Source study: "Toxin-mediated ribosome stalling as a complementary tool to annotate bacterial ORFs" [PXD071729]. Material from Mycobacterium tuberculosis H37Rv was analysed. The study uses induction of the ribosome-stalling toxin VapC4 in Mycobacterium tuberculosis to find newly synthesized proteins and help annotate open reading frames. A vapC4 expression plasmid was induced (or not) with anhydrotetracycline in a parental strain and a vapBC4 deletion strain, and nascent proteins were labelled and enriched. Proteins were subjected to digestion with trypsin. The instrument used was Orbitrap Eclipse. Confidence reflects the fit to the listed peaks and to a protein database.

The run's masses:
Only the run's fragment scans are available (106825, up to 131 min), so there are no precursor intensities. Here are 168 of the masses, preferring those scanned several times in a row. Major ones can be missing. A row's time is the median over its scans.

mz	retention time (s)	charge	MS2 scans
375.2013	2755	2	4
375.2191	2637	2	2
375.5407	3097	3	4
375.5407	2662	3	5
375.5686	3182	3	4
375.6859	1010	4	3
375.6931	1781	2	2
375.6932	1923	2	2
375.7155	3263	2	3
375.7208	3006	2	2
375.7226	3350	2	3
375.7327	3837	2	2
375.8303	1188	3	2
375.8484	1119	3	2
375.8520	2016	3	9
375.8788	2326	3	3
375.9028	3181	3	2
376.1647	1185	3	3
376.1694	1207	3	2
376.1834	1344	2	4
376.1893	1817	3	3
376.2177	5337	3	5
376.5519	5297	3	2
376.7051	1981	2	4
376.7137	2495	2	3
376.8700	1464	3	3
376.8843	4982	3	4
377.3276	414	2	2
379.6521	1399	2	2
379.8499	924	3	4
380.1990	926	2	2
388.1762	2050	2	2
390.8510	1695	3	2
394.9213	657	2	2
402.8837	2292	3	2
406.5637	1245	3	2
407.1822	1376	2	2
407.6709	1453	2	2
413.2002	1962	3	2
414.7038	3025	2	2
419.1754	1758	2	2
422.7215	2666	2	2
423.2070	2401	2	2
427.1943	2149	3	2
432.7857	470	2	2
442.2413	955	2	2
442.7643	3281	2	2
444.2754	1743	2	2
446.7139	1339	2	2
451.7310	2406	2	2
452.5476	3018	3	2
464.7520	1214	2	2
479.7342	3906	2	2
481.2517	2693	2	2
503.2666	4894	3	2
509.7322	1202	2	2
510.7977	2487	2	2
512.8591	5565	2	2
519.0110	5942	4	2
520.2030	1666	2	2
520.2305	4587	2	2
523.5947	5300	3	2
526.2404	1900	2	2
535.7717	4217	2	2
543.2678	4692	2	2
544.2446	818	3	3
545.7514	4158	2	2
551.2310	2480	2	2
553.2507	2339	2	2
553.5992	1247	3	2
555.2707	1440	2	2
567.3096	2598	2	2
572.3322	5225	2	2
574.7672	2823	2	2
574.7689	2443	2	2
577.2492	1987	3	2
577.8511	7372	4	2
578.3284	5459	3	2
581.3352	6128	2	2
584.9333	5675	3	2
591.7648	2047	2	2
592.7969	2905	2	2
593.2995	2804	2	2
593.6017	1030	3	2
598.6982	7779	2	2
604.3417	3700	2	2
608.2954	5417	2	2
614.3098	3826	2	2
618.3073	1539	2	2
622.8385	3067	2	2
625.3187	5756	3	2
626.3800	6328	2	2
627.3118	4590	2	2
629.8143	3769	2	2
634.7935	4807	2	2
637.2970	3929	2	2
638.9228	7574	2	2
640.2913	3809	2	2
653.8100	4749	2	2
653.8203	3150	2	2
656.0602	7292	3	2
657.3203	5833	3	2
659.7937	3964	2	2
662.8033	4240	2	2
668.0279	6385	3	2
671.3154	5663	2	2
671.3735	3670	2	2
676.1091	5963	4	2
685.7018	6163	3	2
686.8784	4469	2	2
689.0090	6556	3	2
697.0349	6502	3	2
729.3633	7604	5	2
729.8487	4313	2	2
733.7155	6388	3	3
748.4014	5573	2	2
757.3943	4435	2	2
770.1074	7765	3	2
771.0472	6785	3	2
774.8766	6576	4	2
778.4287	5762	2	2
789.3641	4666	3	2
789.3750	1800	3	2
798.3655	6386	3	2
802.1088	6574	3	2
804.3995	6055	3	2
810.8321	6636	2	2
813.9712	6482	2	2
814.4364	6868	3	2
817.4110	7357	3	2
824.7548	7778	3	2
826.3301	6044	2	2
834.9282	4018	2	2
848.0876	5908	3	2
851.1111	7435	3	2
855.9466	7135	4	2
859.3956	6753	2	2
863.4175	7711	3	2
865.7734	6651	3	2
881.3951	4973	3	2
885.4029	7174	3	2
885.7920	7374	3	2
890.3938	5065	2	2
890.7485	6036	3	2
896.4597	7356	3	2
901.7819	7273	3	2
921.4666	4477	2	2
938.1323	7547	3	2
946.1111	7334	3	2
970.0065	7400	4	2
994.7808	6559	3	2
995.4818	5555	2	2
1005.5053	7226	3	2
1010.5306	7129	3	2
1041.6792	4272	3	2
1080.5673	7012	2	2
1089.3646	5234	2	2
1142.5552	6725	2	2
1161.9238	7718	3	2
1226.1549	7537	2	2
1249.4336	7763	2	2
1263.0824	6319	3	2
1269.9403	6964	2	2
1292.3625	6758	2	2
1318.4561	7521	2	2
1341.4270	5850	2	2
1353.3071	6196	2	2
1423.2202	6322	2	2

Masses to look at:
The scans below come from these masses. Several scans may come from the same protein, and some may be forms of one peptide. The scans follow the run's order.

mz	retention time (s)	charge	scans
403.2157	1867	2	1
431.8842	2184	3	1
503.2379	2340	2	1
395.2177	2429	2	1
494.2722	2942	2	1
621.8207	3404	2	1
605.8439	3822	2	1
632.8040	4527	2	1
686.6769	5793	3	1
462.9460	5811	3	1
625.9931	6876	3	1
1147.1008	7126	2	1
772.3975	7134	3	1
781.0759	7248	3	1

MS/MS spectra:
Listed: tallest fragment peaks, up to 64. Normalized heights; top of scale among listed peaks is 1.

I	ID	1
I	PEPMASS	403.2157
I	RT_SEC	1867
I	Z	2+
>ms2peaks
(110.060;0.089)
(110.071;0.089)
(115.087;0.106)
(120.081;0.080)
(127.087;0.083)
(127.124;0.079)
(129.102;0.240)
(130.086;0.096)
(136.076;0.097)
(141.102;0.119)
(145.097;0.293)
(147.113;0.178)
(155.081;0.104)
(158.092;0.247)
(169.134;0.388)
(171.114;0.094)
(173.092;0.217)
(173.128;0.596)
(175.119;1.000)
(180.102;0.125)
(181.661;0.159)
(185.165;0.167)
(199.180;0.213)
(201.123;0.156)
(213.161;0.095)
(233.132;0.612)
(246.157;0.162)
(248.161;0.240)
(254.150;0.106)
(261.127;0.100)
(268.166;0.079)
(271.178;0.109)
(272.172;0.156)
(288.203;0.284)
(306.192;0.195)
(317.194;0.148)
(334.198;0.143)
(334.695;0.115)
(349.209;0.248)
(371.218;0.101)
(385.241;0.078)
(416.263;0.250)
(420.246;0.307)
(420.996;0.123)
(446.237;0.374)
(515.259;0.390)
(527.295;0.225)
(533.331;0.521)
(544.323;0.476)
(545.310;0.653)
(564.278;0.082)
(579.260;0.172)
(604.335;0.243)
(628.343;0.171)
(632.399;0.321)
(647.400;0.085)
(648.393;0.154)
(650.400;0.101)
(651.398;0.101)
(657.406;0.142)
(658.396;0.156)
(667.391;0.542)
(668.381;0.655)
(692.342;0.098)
Peak labels:
ion	m/z
y1	175.119
y5	545.310
a2	233.132
y4	446.237
y1-NH3	158.092
y5-H2O	527.295
y2	246.157
y6	658.396
y3	317.194
p-CH4SO²⁺	371.218
b2	261.127
Best candidate: M[+15.9949]LVEAAR
Reliability: high, 95%
Close rivals: none
Protein: Doxorubicin resistance ATP-binding protein DrrA (drrA, P9WQL9)
Likely co-fragmented peptide: ATVLATTK/2 at m/z 402.74, with y1 147.113, b2 173.092, y2 248.161, y3 349.209, y4 420.246, y5 533.331, y6 632.399

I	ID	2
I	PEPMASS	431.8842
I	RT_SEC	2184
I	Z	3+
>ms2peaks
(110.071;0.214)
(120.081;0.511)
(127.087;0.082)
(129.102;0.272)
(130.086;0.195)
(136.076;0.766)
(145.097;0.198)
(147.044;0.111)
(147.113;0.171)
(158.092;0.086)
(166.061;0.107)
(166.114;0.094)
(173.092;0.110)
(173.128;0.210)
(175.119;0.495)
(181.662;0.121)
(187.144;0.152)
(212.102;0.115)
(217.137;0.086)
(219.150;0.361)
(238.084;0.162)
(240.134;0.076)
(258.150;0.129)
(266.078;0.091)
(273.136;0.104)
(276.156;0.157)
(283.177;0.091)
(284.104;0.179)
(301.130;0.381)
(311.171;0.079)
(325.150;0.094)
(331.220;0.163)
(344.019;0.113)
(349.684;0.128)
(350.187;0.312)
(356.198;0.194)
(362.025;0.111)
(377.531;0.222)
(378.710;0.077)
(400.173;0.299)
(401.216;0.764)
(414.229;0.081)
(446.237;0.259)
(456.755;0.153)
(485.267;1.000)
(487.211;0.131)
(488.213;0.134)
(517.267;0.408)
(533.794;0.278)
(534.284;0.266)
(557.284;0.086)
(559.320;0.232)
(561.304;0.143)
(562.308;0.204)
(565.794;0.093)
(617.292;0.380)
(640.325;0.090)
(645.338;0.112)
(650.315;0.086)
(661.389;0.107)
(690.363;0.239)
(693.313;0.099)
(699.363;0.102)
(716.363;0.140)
Peak labels:
ion	m/z
y10-CH4SO²⁺	485.267
immonium Y	136.076
y1	175.119
y10²⁺	517.267
y11-CH4SO²⁺	533.794
y11³⁺	377.531
y2	331.220
PGG internal	212.102
y2²⁺	166.114
y11²⁺	565.794
y5-NH3	557.284
y1-NH3	158.092
PGGV internal	311.171
Best candidate: YPGGVVM[+15.9949]AGDRR
Reliability: high, 90%
Close rivals: none
Protein: Proteasome subunit beta (prcB, P9WHT9)

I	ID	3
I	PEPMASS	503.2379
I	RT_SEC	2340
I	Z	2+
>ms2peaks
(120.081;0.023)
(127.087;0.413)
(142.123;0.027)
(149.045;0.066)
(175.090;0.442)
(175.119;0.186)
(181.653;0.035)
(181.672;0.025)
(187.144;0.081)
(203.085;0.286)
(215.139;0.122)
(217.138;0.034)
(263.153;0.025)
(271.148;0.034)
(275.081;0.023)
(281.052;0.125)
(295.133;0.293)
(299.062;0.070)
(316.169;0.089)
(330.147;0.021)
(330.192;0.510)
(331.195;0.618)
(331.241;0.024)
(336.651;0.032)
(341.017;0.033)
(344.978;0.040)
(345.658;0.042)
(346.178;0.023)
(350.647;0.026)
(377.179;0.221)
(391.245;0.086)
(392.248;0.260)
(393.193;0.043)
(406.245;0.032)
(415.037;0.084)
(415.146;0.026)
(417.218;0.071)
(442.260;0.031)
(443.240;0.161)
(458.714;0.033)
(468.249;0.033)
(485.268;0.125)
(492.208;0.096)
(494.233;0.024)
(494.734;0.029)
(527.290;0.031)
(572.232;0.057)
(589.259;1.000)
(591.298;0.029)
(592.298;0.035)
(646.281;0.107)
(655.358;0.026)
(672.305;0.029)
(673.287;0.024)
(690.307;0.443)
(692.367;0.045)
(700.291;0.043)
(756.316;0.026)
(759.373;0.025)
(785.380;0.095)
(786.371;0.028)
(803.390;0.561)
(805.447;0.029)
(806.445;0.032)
Peak labels:
ion	m/z
y5	589.259
y7	803.390
y6	690.307
a2	175.090
y5²⁺	295.133
b2	203.085
y3	377.179
y1	175.119
LT internal	215.139
y4	492.208
y7-H2O	785.380
b3	316.169
LT-CO internal	187.144
b4	417.218
y5-NH3	572.232
y7-H2O²⁺	393.193
y6²⁺	345.658
y8-H2O²⁺	458.714
y6-H2O²⁺	336.651
p-H2O²⁺+i	494.734
y7-NH3	786.371
PDSD internal	415.146
y6-NH3	673.287
p-H2O²⁺	494.233
MLT internal	346.178
Best candidate: AMLTPDSDR
Reliability: very high, 99%
Close rivals: none
Protein: Doxorubicin resistance ATP-binding protein DrrA (drrA, P9WQL9)

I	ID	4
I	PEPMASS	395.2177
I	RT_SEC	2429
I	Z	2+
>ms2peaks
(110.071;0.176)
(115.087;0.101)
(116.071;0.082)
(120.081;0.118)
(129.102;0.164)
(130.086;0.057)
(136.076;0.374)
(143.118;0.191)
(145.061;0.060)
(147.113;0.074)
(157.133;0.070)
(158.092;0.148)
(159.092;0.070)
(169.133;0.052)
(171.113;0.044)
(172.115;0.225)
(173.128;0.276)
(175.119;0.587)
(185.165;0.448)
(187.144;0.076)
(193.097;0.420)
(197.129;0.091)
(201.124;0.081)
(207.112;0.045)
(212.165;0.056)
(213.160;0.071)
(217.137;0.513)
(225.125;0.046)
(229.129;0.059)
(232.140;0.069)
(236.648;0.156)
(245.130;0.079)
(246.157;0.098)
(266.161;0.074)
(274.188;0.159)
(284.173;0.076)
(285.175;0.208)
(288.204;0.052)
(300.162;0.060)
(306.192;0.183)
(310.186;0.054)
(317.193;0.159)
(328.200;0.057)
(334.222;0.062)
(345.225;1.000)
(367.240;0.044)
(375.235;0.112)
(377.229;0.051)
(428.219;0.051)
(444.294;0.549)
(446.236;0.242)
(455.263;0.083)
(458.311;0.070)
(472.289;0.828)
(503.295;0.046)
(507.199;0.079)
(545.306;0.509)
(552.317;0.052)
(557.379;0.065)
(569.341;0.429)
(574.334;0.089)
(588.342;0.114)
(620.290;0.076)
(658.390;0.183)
Against scan 1, the neutral mass is about 16.00 Da lighter. The peaks in common include scan 1's y1, y2, y3, y4, y5 and y6. Shifted by that mass: scan 1's b2 to 245.130.
Peak labels:
ion	m/z
y1	175.119
a2	217.137
y5	545.306
y4	446.236
y6	658.390
y3	317.193
y1-NH3	158.092
y2	246.157
b2	245.130
y2-NH3	229.129
Best candidate: MLVEAAR
Reliability: very high, 98%
Close rivals: none
Protein: Doxorubicin resistance ATP-binding protein DrrA (drrA, P9WQL9)

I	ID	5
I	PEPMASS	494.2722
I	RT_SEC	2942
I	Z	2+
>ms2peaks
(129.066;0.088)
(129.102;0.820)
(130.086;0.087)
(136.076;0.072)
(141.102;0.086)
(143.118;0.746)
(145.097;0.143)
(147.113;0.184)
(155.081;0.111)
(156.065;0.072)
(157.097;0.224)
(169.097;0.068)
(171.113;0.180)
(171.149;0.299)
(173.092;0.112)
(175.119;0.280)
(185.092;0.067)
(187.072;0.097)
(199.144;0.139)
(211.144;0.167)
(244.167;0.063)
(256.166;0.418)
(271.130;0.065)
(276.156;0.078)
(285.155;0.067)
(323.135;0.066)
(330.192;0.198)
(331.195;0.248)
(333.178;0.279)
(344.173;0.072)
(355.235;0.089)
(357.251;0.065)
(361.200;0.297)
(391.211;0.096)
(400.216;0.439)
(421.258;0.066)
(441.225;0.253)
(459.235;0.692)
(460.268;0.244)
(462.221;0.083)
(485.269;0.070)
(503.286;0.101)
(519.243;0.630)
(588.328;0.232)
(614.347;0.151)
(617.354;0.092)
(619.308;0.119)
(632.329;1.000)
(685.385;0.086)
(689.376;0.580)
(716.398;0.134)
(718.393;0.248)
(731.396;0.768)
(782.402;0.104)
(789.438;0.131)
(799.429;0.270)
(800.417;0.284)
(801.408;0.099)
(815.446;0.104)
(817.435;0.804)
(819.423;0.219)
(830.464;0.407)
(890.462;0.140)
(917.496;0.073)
Peak labels:
ion	m/z
y6	817.435
a2	143.118
y5	689.376
b4	400.216
y2	361.200
y1	175.119
y6-H2O	799.429
y3	460.268
y4	588.328
b2	171.113
y2-NH3	344.173
p-H2O²⁺	485.269
Best candidate: AVQTQVWR
Reliability: very high, 99%
Close rivals: none
Protein: Trehalose 2-sulfotransferase (stf0, O53699)
Likely co-fragmented peptide: GVVVIGEGEK/2 at m/z 493.78, with y1 147.113, b2 157.097, b3 256.166, y2 276.156, y3 333.178, b4 355.235, y4 462.221, y5 519.243, y6 632.329, y7 731.396, y8 830.464

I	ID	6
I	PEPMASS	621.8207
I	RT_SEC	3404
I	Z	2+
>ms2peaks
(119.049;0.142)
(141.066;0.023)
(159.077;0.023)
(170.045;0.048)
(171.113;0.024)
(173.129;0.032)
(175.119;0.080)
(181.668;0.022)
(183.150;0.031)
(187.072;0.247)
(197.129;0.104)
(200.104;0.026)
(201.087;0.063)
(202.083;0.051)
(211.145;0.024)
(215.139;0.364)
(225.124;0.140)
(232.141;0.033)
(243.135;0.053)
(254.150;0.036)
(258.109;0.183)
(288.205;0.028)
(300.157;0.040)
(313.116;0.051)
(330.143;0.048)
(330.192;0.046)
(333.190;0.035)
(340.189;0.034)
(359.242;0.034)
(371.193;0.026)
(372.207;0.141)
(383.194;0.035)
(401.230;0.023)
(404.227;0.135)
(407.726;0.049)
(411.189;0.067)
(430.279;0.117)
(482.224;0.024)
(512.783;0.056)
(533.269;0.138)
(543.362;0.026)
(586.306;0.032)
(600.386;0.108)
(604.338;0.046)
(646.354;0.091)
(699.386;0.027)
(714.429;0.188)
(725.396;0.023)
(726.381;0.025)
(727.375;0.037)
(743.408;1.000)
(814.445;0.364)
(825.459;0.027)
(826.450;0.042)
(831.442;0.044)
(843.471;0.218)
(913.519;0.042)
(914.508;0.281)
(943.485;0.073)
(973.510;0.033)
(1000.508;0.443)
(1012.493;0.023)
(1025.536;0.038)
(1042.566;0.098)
Peak labels:
ion	m/z
y7	743.408
y10	1000.508
a2	215.139
y8	814.445
GE internal	187.072
GEA internal	258.109
y7²⁺	372.207
b2-H2O	225.124
y5	533.269
y4	404.227
y6	646.354
y1	175.119
y9	943.485
b4-H2O	411.189
EA internal	201.087
b2	243.135
y8²⁺	407.726
b3	300.157
y3	333.190
PLE internal	340.189
y2	232.141
PL-CO internal	183.150
LGEA internal	371.193
y7-NH3	726.381
LG internal	171.113
b5-H2O	482.224
PL internal	211.145
TG-H2O internal	141.066
TG internal	159.077
y7-H2O	725.396
Best candidate: ELGEAPLEATGR
Reliability: very high, 99%
Close rivals: none
Protein: ESX-5 secretion system protein EccD5 (eccD5, P9WNP9)
Likely co-fragmented peptide: SNQAENGIAALR/2 at m/z 622.32, with b2 202.083, y2 288.205, b3 330.143, y3 359.242, y4 430.279, y5 543.362, y6 600.386, y7 714.429, y8 843.471, y9 914.508, y10 1042.566

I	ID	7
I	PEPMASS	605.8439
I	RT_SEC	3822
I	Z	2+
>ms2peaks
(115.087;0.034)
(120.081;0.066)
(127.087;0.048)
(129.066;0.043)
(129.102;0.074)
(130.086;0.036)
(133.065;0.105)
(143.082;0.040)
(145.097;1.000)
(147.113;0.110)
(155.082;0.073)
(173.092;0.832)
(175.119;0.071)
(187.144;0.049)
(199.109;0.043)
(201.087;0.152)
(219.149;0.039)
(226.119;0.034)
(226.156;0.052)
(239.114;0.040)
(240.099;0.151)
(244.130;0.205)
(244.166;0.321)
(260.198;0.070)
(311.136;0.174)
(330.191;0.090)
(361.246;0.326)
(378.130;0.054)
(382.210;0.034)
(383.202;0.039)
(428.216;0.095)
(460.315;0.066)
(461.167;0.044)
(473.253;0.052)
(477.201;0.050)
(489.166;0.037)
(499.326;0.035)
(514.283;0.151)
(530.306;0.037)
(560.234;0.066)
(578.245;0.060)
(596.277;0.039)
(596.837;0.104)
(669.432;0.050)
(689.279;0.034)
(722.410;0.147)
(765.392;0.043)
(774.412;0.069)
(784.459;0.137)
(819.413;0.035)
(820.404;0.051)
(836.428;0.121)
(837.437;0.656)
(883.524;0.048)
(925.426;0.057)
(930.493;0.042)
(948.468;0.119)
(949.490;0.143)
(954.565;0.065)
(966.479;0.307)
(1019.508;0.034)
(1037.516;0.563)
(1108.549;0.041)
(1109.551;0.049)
Peak labels:
ion	m/z
y2	244.166
b3-NH3	311.136
b2-NH3	240.099
y8	784.459
b9-H2O	836.428
y1	147.113
p-H2O²⁺	596.837
y1-H2O	129.102
y10	954.565
y2-H2O	226.156
y7	669.432
y9	883.524
b8-H2O	765.392
b2-H2O	239.114
y1-NH3	130.086
y5	499.326
Best candidate: QQAVDAVAAIPK
Reliability: very high, 99%
Close rivals: none
Protein: Probable enoyl-CoA hydratase EchA17 (echA17, P9WNN3)

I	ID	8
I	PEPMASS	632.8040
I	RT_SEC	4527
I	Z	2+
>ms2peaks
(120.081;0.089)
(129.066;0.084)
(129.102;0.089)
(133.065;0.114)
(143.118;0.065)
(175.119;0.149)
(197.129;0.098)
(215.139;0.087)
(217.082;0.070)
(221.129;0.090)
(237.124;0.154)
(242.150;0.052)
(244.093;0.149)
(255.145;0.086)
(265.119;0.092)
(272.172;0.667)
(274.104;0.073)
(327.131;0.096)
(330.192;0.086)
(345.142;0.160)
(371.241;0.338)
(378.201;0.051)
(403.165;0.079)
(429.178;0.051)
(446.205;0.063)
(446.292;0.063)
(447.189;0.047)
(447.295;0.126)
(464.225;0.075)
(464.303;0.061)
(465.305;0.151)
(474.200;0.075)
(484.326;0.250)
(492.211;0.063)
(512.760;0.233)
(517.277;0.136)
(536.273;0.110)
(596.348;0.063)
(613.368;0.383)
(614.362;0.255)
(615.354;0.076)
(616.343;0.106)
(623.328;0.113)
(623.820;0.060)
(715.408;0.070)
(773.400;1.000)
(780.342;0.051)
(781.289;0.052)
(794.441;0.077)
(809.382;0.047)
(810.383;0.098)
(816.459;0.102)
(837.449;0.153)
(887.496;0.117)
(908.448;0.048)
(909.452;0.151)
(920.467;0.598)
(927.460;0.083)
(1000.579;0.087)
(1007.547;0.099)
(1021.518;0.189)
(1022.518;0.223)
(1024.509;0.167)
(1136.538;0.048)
Peak labels:
ion	m/z
y6	773.400
y2	272.172
y7	920.467
y5	613.368
y3	371.241
y4	484.326
y8+i	1022.518
y8	1021.518
b4	345.142
b3	244.093
y1	175.119
VP internal	197.129
b4-H2O	327.131
immonium F	120.081
y2-NH3	255.145
b2	129.066
C[+57.0215]EI internal	403.165
b5-H2O	474.200
GDT internal	274.104
DT internal	217.082
b5	492.211
y5-NH3	596.348
b7	781.289
y6-H2O²⁺	378.201
y9	1136.538
Best candidate: AGDTFC[+57.0215]EIVPR
Reliability: very high, 99%
Close rivals: none
Protein: Doxorubicin resistance ATP-binding protein DrrA (drrA, P9WQL9)
Likely co-fragmented peptide: TYLATVTGSVPR/2 at m/z 632.85, with b2 265.119, y6 616.343, y7 715.408, y8 816.459, y9 887.496, y10 1000.579

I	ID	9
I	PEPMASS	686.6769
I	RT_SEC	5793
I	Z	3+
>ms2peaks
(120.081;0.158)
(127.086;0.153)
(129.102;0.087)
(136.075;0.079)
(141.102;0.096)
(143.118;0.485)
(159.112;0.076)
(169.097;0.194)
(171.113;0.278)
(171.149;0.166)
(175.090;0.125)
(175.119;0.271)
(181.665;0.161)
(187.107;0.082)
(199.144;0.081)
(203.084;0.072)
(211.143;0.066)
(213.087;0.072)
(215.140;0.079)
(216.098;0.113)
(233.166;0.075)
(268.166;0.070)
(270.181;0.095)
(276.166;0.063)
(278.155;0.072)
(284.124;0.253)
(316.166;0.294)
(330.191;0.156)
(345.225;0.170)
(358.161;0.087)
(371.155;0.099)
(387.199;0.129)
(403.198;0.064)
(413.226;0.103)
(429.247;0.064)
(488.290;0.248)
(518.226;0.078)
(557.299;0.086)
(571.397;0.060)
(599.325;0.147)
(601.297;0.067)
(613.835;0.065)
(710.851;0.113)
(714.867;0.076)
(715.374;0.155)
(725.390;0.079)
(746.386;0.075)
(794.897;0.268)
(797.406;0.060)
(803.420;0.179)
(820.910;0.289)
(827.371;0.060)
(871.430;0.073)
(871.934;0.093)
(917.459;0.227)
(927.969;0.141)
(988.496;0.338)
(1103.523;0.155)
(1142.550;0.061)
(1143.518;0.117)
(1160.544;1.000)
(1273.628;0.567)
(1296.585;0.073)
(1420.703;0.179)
Peak labels:
ion	m/z
b3	316.166
y15²⁺	820.910
y1	175.119
y3	345.225
y13²⁺+i	715.374
y17²⁺	927.969
a2	175.090
y16²⁺+i	871.934
y5	557.299
y7	725.390
y13²⁺	714.867
y16²⁺	871.430
b2	203.084
b11²⁺	601.297
y11²⁺	613.835
Best candidate: AMLTPDSDRITMPAPDGIR as its M+1 isotope
Reliability: very high, 99%
Close rivals: none
Protein: Doxorubicin resistance ATP-binding protein DrrA (drrA, P9WQL9)

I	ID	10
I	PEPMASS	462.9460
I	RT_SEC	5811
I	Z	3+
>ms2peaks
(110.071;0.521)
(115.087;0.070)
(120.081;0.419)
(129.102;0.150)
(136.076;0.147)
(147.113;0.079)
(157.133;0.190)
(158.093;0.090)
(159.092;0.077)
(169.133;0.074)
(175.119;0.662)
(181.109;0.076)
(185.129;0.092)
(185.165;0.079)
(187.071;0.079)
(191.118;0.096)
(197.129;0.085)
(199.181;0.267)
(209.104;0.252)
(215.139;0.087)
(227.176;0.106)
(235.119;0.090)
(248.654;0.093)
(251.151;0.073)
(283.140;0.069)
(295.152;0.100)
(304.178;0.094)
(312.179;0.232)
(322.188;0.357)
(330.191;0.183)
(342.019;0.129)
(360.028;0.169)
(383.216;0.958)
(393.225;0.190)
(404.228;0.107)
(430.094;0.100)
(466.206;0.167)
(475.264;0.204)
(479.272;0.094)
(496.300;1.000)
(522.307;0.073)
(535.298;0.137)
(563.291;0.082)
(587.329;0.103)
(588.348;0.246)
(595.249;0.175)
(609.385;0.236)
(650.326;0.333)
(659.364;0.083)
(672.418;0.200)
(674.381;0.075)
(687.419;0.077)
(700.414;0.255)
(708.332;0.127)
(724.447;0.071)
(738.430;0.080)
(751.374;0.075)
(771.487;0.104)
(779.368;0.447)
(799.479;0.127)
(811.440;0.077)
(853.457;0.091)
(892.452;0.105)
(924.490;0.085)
Peak labels:
ion	m/z
y1	175.119
b6	700.414
y5	588.348
y4	475.264
a6	672.418
immonium Y	136.076
b7	799.479
y3	404.228
a7	771.487
b5	587.329
y1-NH3	158.093
y6	687.419
y9-NH3²⁺	522.307
Best candidate: AVRPYLVLATQR
Reliability: very high, 99%
Close rivals: none
Protein: Trehalose 2-sulfotransferase (stf0, O53699)
Likely co-fragmented peptide: ALHAAADELLAHR/3 at m/z 463.25, with b2 185.129, y2 312.179, b3 322.188, y3 383.216, b4 393.225, y4 496.300, b6 535.298, y5 609.385, b7 650.326, y6 738.430, b8 779.368, y7 853.457, b9 892.452, y8 924.490

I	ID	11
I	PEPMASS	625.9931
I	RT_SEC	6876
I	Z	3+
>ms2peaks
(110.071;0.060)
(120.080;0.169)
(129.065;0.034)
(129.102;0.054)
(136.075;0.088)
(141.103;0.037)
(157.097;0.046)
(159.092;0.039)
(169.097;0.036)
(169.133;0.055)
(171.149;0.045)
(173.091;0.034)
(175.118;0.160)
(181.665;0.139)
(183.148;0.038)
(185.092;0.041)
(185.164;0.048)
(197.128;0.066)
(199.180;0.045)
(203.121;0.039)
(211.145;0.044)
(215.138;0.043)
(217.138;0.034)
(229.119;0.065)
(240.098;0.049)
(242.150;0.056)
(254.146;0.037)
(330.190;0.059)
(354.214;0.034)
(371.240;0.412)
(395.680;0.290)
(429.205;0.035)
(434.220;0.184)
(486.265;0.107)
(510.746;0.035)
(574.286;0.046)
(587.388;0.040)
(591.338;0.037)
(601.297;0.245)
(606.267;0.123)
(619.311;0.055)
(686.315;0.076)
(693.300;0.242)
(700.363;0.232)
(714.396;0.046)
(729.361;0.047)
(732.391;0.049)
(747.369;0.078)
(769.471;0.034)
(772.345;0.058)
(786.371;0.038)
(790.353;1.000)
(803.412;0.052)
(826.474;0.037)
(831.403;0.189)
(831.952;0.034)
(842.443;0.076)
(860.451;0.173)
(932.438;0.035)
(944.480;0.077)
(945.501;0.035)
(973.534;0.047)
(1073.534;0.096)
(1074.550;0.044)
Peak labels:
ion	m/z
y8	790.353
y8²⁺	395.680
b6-H2O	601.297
y7	693.300
y4	434.220
b9	860.451
immonium F	120.080
y1	175.118
y6	606.267
y11	1073.534
b9-H2O	842.443
y8-H2O	772.345
LAG internal	242.150
b6	619.311
b7	732.391
b10	973.534
PS-CO internal	157.097
IP internal	211.145
PS internal	185.092
IP-CO internal	183.148
AT internal	173.091
GA internal	129.065
Best candidate: FGATEILAGLIPSGDGMAR
Reliability: very high, 99%
Close rivals: none
Protein: Probable enoyl-CoA hydratase EchA17 (echA17, P9WNN3)
Likely co-fragmented peptide: EAVEQFVELMVDDPVR/3 at m/z 625.98, with y3 371.240, y4 486.265, y6 700.363, y7 831.403, b8 932.438

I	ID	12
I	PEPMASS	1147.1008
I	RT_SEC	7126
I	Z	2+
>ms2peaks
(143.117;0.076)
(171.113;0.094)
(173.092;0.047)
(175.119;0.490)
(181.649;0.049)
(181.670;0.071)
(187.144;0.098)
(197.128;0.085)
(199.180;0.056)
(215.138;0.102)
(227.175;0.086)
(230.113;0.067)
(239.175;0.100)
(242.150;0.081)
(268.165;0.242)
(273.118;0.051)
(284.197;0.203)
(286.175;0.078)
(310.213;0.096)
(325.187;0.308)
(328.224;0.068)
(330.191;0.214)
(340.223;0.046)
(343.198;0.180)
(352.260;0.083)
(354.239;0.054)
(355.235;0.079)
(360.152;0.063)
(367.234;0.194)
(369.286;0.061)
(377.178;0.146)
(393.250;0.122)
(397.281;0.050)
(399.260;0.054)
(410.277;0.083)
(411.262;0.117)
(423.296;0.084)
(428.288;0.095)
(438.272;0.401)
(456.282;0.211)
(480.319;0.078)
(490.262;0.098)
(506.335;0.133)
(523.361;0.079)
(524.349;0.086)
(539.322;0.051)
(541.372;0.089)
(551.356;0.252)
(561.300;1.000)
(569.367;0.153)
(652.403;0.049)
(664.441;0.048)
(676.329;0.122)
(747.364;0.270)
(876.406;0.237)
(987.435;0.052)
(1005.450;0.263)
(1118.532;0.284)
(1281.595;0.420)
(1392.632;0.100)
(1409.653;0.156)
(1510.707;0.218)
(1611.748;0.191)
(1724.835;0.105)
Peak labels:
ion	m/z
y5	561.300
y1	175.119
y11	1281.595
b5-H2O	438.272
y10	1118.532
y7	747.364
y9	1005.450
b6-H2O	551.356
IAT-H2O internal	268.165
y8	876.406
y13	1510.707
b5	456.282
b3	284.197
y14	1611.748
GIAT internal	343.198
y12	1409.653
b6	569.367
y3	377.178
y6	676.329
y15	1724.835
TL internal	215.138
y12-NH3	1392.632
y4	490.262
TL-CO internal	187.144
TLL-H2O internal	310.213
a5	428.288
b2	171.113
a6	541.372
LL internal	227.175
TL-H2O internal	197.128
GIA internal	242.150
b4	355.235
IAT internal	286.175
a2	143.117
TLL internal	328.224
TQ internal	230.113
y3-NH3	360.152
LL-CO internal	199.180
IATL internal	399.260
y9-H2O	987.435
y2-NH3	273.118
b7-H2O	664.441
AT internal	173.092
Best candidate: LGIATLLTTQYLEEADALSDR
Reliability: very high, 99%
Close rivals: none
Protein: Doxorubicin resistance ATP-binding protein DrrA (drrA, P9WQL9)

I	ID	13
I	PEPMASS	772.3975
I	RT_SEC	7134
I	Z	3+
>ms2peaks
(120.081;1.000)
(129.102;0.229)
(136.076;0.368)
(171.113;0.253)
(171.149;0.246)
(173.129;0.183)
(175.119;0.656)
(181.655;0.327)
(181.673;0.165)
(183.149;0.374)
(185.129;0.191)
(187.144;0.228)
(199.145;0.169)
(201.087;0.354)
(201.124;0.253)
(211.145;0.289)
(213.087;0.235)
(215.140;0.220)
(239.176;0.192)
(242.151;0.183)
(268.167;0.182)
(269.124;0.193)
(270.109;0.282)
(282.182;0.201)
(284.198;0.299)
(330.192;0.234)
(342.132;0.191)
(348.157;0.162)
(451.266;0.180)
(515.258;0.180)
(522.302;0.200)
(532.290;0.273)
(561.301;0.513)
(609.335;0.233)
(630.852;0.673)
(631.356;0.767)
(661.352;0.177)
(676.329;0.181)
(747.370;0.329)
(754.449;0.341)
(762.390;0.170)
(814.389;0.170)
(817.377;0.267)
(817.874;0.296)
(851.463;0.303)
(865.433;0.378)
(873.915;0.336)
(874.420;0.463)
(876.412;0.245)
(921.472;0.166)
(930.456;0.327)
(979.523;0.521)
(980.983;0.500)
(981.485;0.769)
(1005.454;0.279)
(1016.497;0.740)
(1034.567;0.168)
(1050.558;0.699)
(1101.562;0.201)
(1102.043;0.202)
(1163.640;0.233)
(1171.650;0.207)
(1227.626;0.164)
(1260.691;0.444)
Peak labels: no assignments
Best candidate: unknown

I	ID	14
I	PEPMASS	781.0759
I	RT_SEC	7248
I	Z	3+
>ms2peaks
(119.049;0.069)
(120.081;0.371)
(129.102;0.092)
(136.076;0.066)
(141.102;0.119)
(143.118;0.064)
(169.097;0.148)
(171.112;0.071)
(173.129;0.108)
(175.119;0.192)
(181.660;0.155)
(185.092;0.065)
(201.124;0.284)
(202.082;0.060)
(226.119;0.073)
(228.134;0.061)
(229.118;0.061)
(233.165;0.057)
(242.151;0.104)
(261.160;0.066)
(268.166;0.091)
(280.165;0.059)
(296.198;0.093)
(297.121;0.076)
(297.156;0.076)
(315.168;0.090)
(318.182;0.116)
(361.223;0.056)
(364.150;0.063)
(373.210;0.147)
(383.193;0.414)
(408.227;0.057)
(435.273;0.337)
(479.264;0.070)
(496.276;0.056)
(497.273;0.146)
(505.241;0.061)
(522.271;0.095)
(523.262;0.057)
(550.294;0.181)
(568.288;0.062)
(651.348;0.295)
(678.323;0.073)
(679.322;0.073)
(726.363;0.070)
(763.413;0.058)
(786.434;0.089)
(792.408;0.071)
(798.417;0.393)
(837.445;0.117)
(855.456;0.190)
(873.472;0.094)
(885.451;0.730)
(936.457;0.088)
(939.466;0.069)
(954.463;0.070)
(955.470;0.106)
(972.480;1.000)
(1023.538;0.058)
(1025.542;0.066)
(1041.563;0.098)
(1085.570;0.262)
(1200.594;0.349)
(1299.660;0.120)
Peak labels:
ion	m/z
y8	972.480
y7	885.451
PAVD internal	383.193
y6	798.417
immonium F	120.081
y10	1200.594
y3	435.273
y5	651.348
b2	201.124
y9	1085.570
y1	175.119
b9-H2O	855.456
y4	550.294
PA internal	169.097
b5-H2O	497.273
y11	1299.660
PA-CO internal	141.102
a2	173.129
y8-H2O+i	955.470
b11	1041.563
b9	873.472
b3-H2O	296.198
PAV internal	268.166
SIN internal	315.168
SIN-H2O internal	297.156
AV internal	171.112
y8-H2O	954.463
FL internal	261.160
AV-CO internal	143.118
FTD internal	364.150
DL internal	229.118
IN internal	228.134
NS internal	202.082
FL-CO internal	233.165
PAVDL internal	496.276
Best candidate: LSINSLSGTPAVDLSSFTDFLR as its M+1 isotope
Reliability: very high, 99%
Close rivals: none
Protein: Proteasome subunit beta (prcB, P9WHT9)

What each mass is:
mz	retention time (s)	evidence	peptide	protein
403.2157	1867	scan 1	M[+15.9949]LVEAAR	drrA
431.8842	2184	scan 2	YPGGVVM[+15.9949]AGDRR	prcB
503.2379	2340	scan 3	AMLTPDSDR	drrA
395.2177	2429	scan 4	MLVEAAR	drrA
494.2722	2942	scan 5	AVQTQVWR	stf0
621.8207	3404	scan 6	ELGEAPLEATGR	eccD5
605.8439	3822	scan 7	QQAVDAVAAIPK	echA17
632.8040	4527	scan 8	AGDTFC[+57.0215]EIVPR	drrA
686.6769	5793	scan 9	AMLTPDSDRITMPAPDGIR as its M+1 isotope	drrA
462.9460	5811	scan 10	AVRPYLVLATQR	stf0
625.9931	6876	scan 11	FGATEILAGLIPSGDGMAR	echA17
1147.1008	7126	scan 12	LGIATLLTTQYLEEADALSDR	drrA
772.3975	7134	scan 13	unassigned	-
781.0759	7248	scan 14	LSINSLSGTPAVDLSSFTDFLR as its M+1 isotope	prcB

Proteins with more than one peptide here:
- Scans 1, 3, 4, 8, 9 and 12: 5 peptides of Doxorubicin resistance ATP-binding protein DrrA (drrA, P9WQL9). These scans cover residues 189-209, 231-241 and 263-288 of its 331 residues.
- Scans 2 and 14: 2 peptides of Proteasome subunit beta (prcB, P9WHT9). These scans cover residues 9-30 and 65-76 of its 291 residues.
- Scans 5 and 10: 2 peptides of Trehalose 2-sulfotransferase (stf0, O53699). These scans cover residues 4-15 and 156-163 of its 267 residues.
- Scans 7 and 11: 2 peptides of Probable enoyl-CoA hydratase EchA17 (echA17, P9WNN3). These scans cover residues 96-107 and 139-157 of its 261 residues.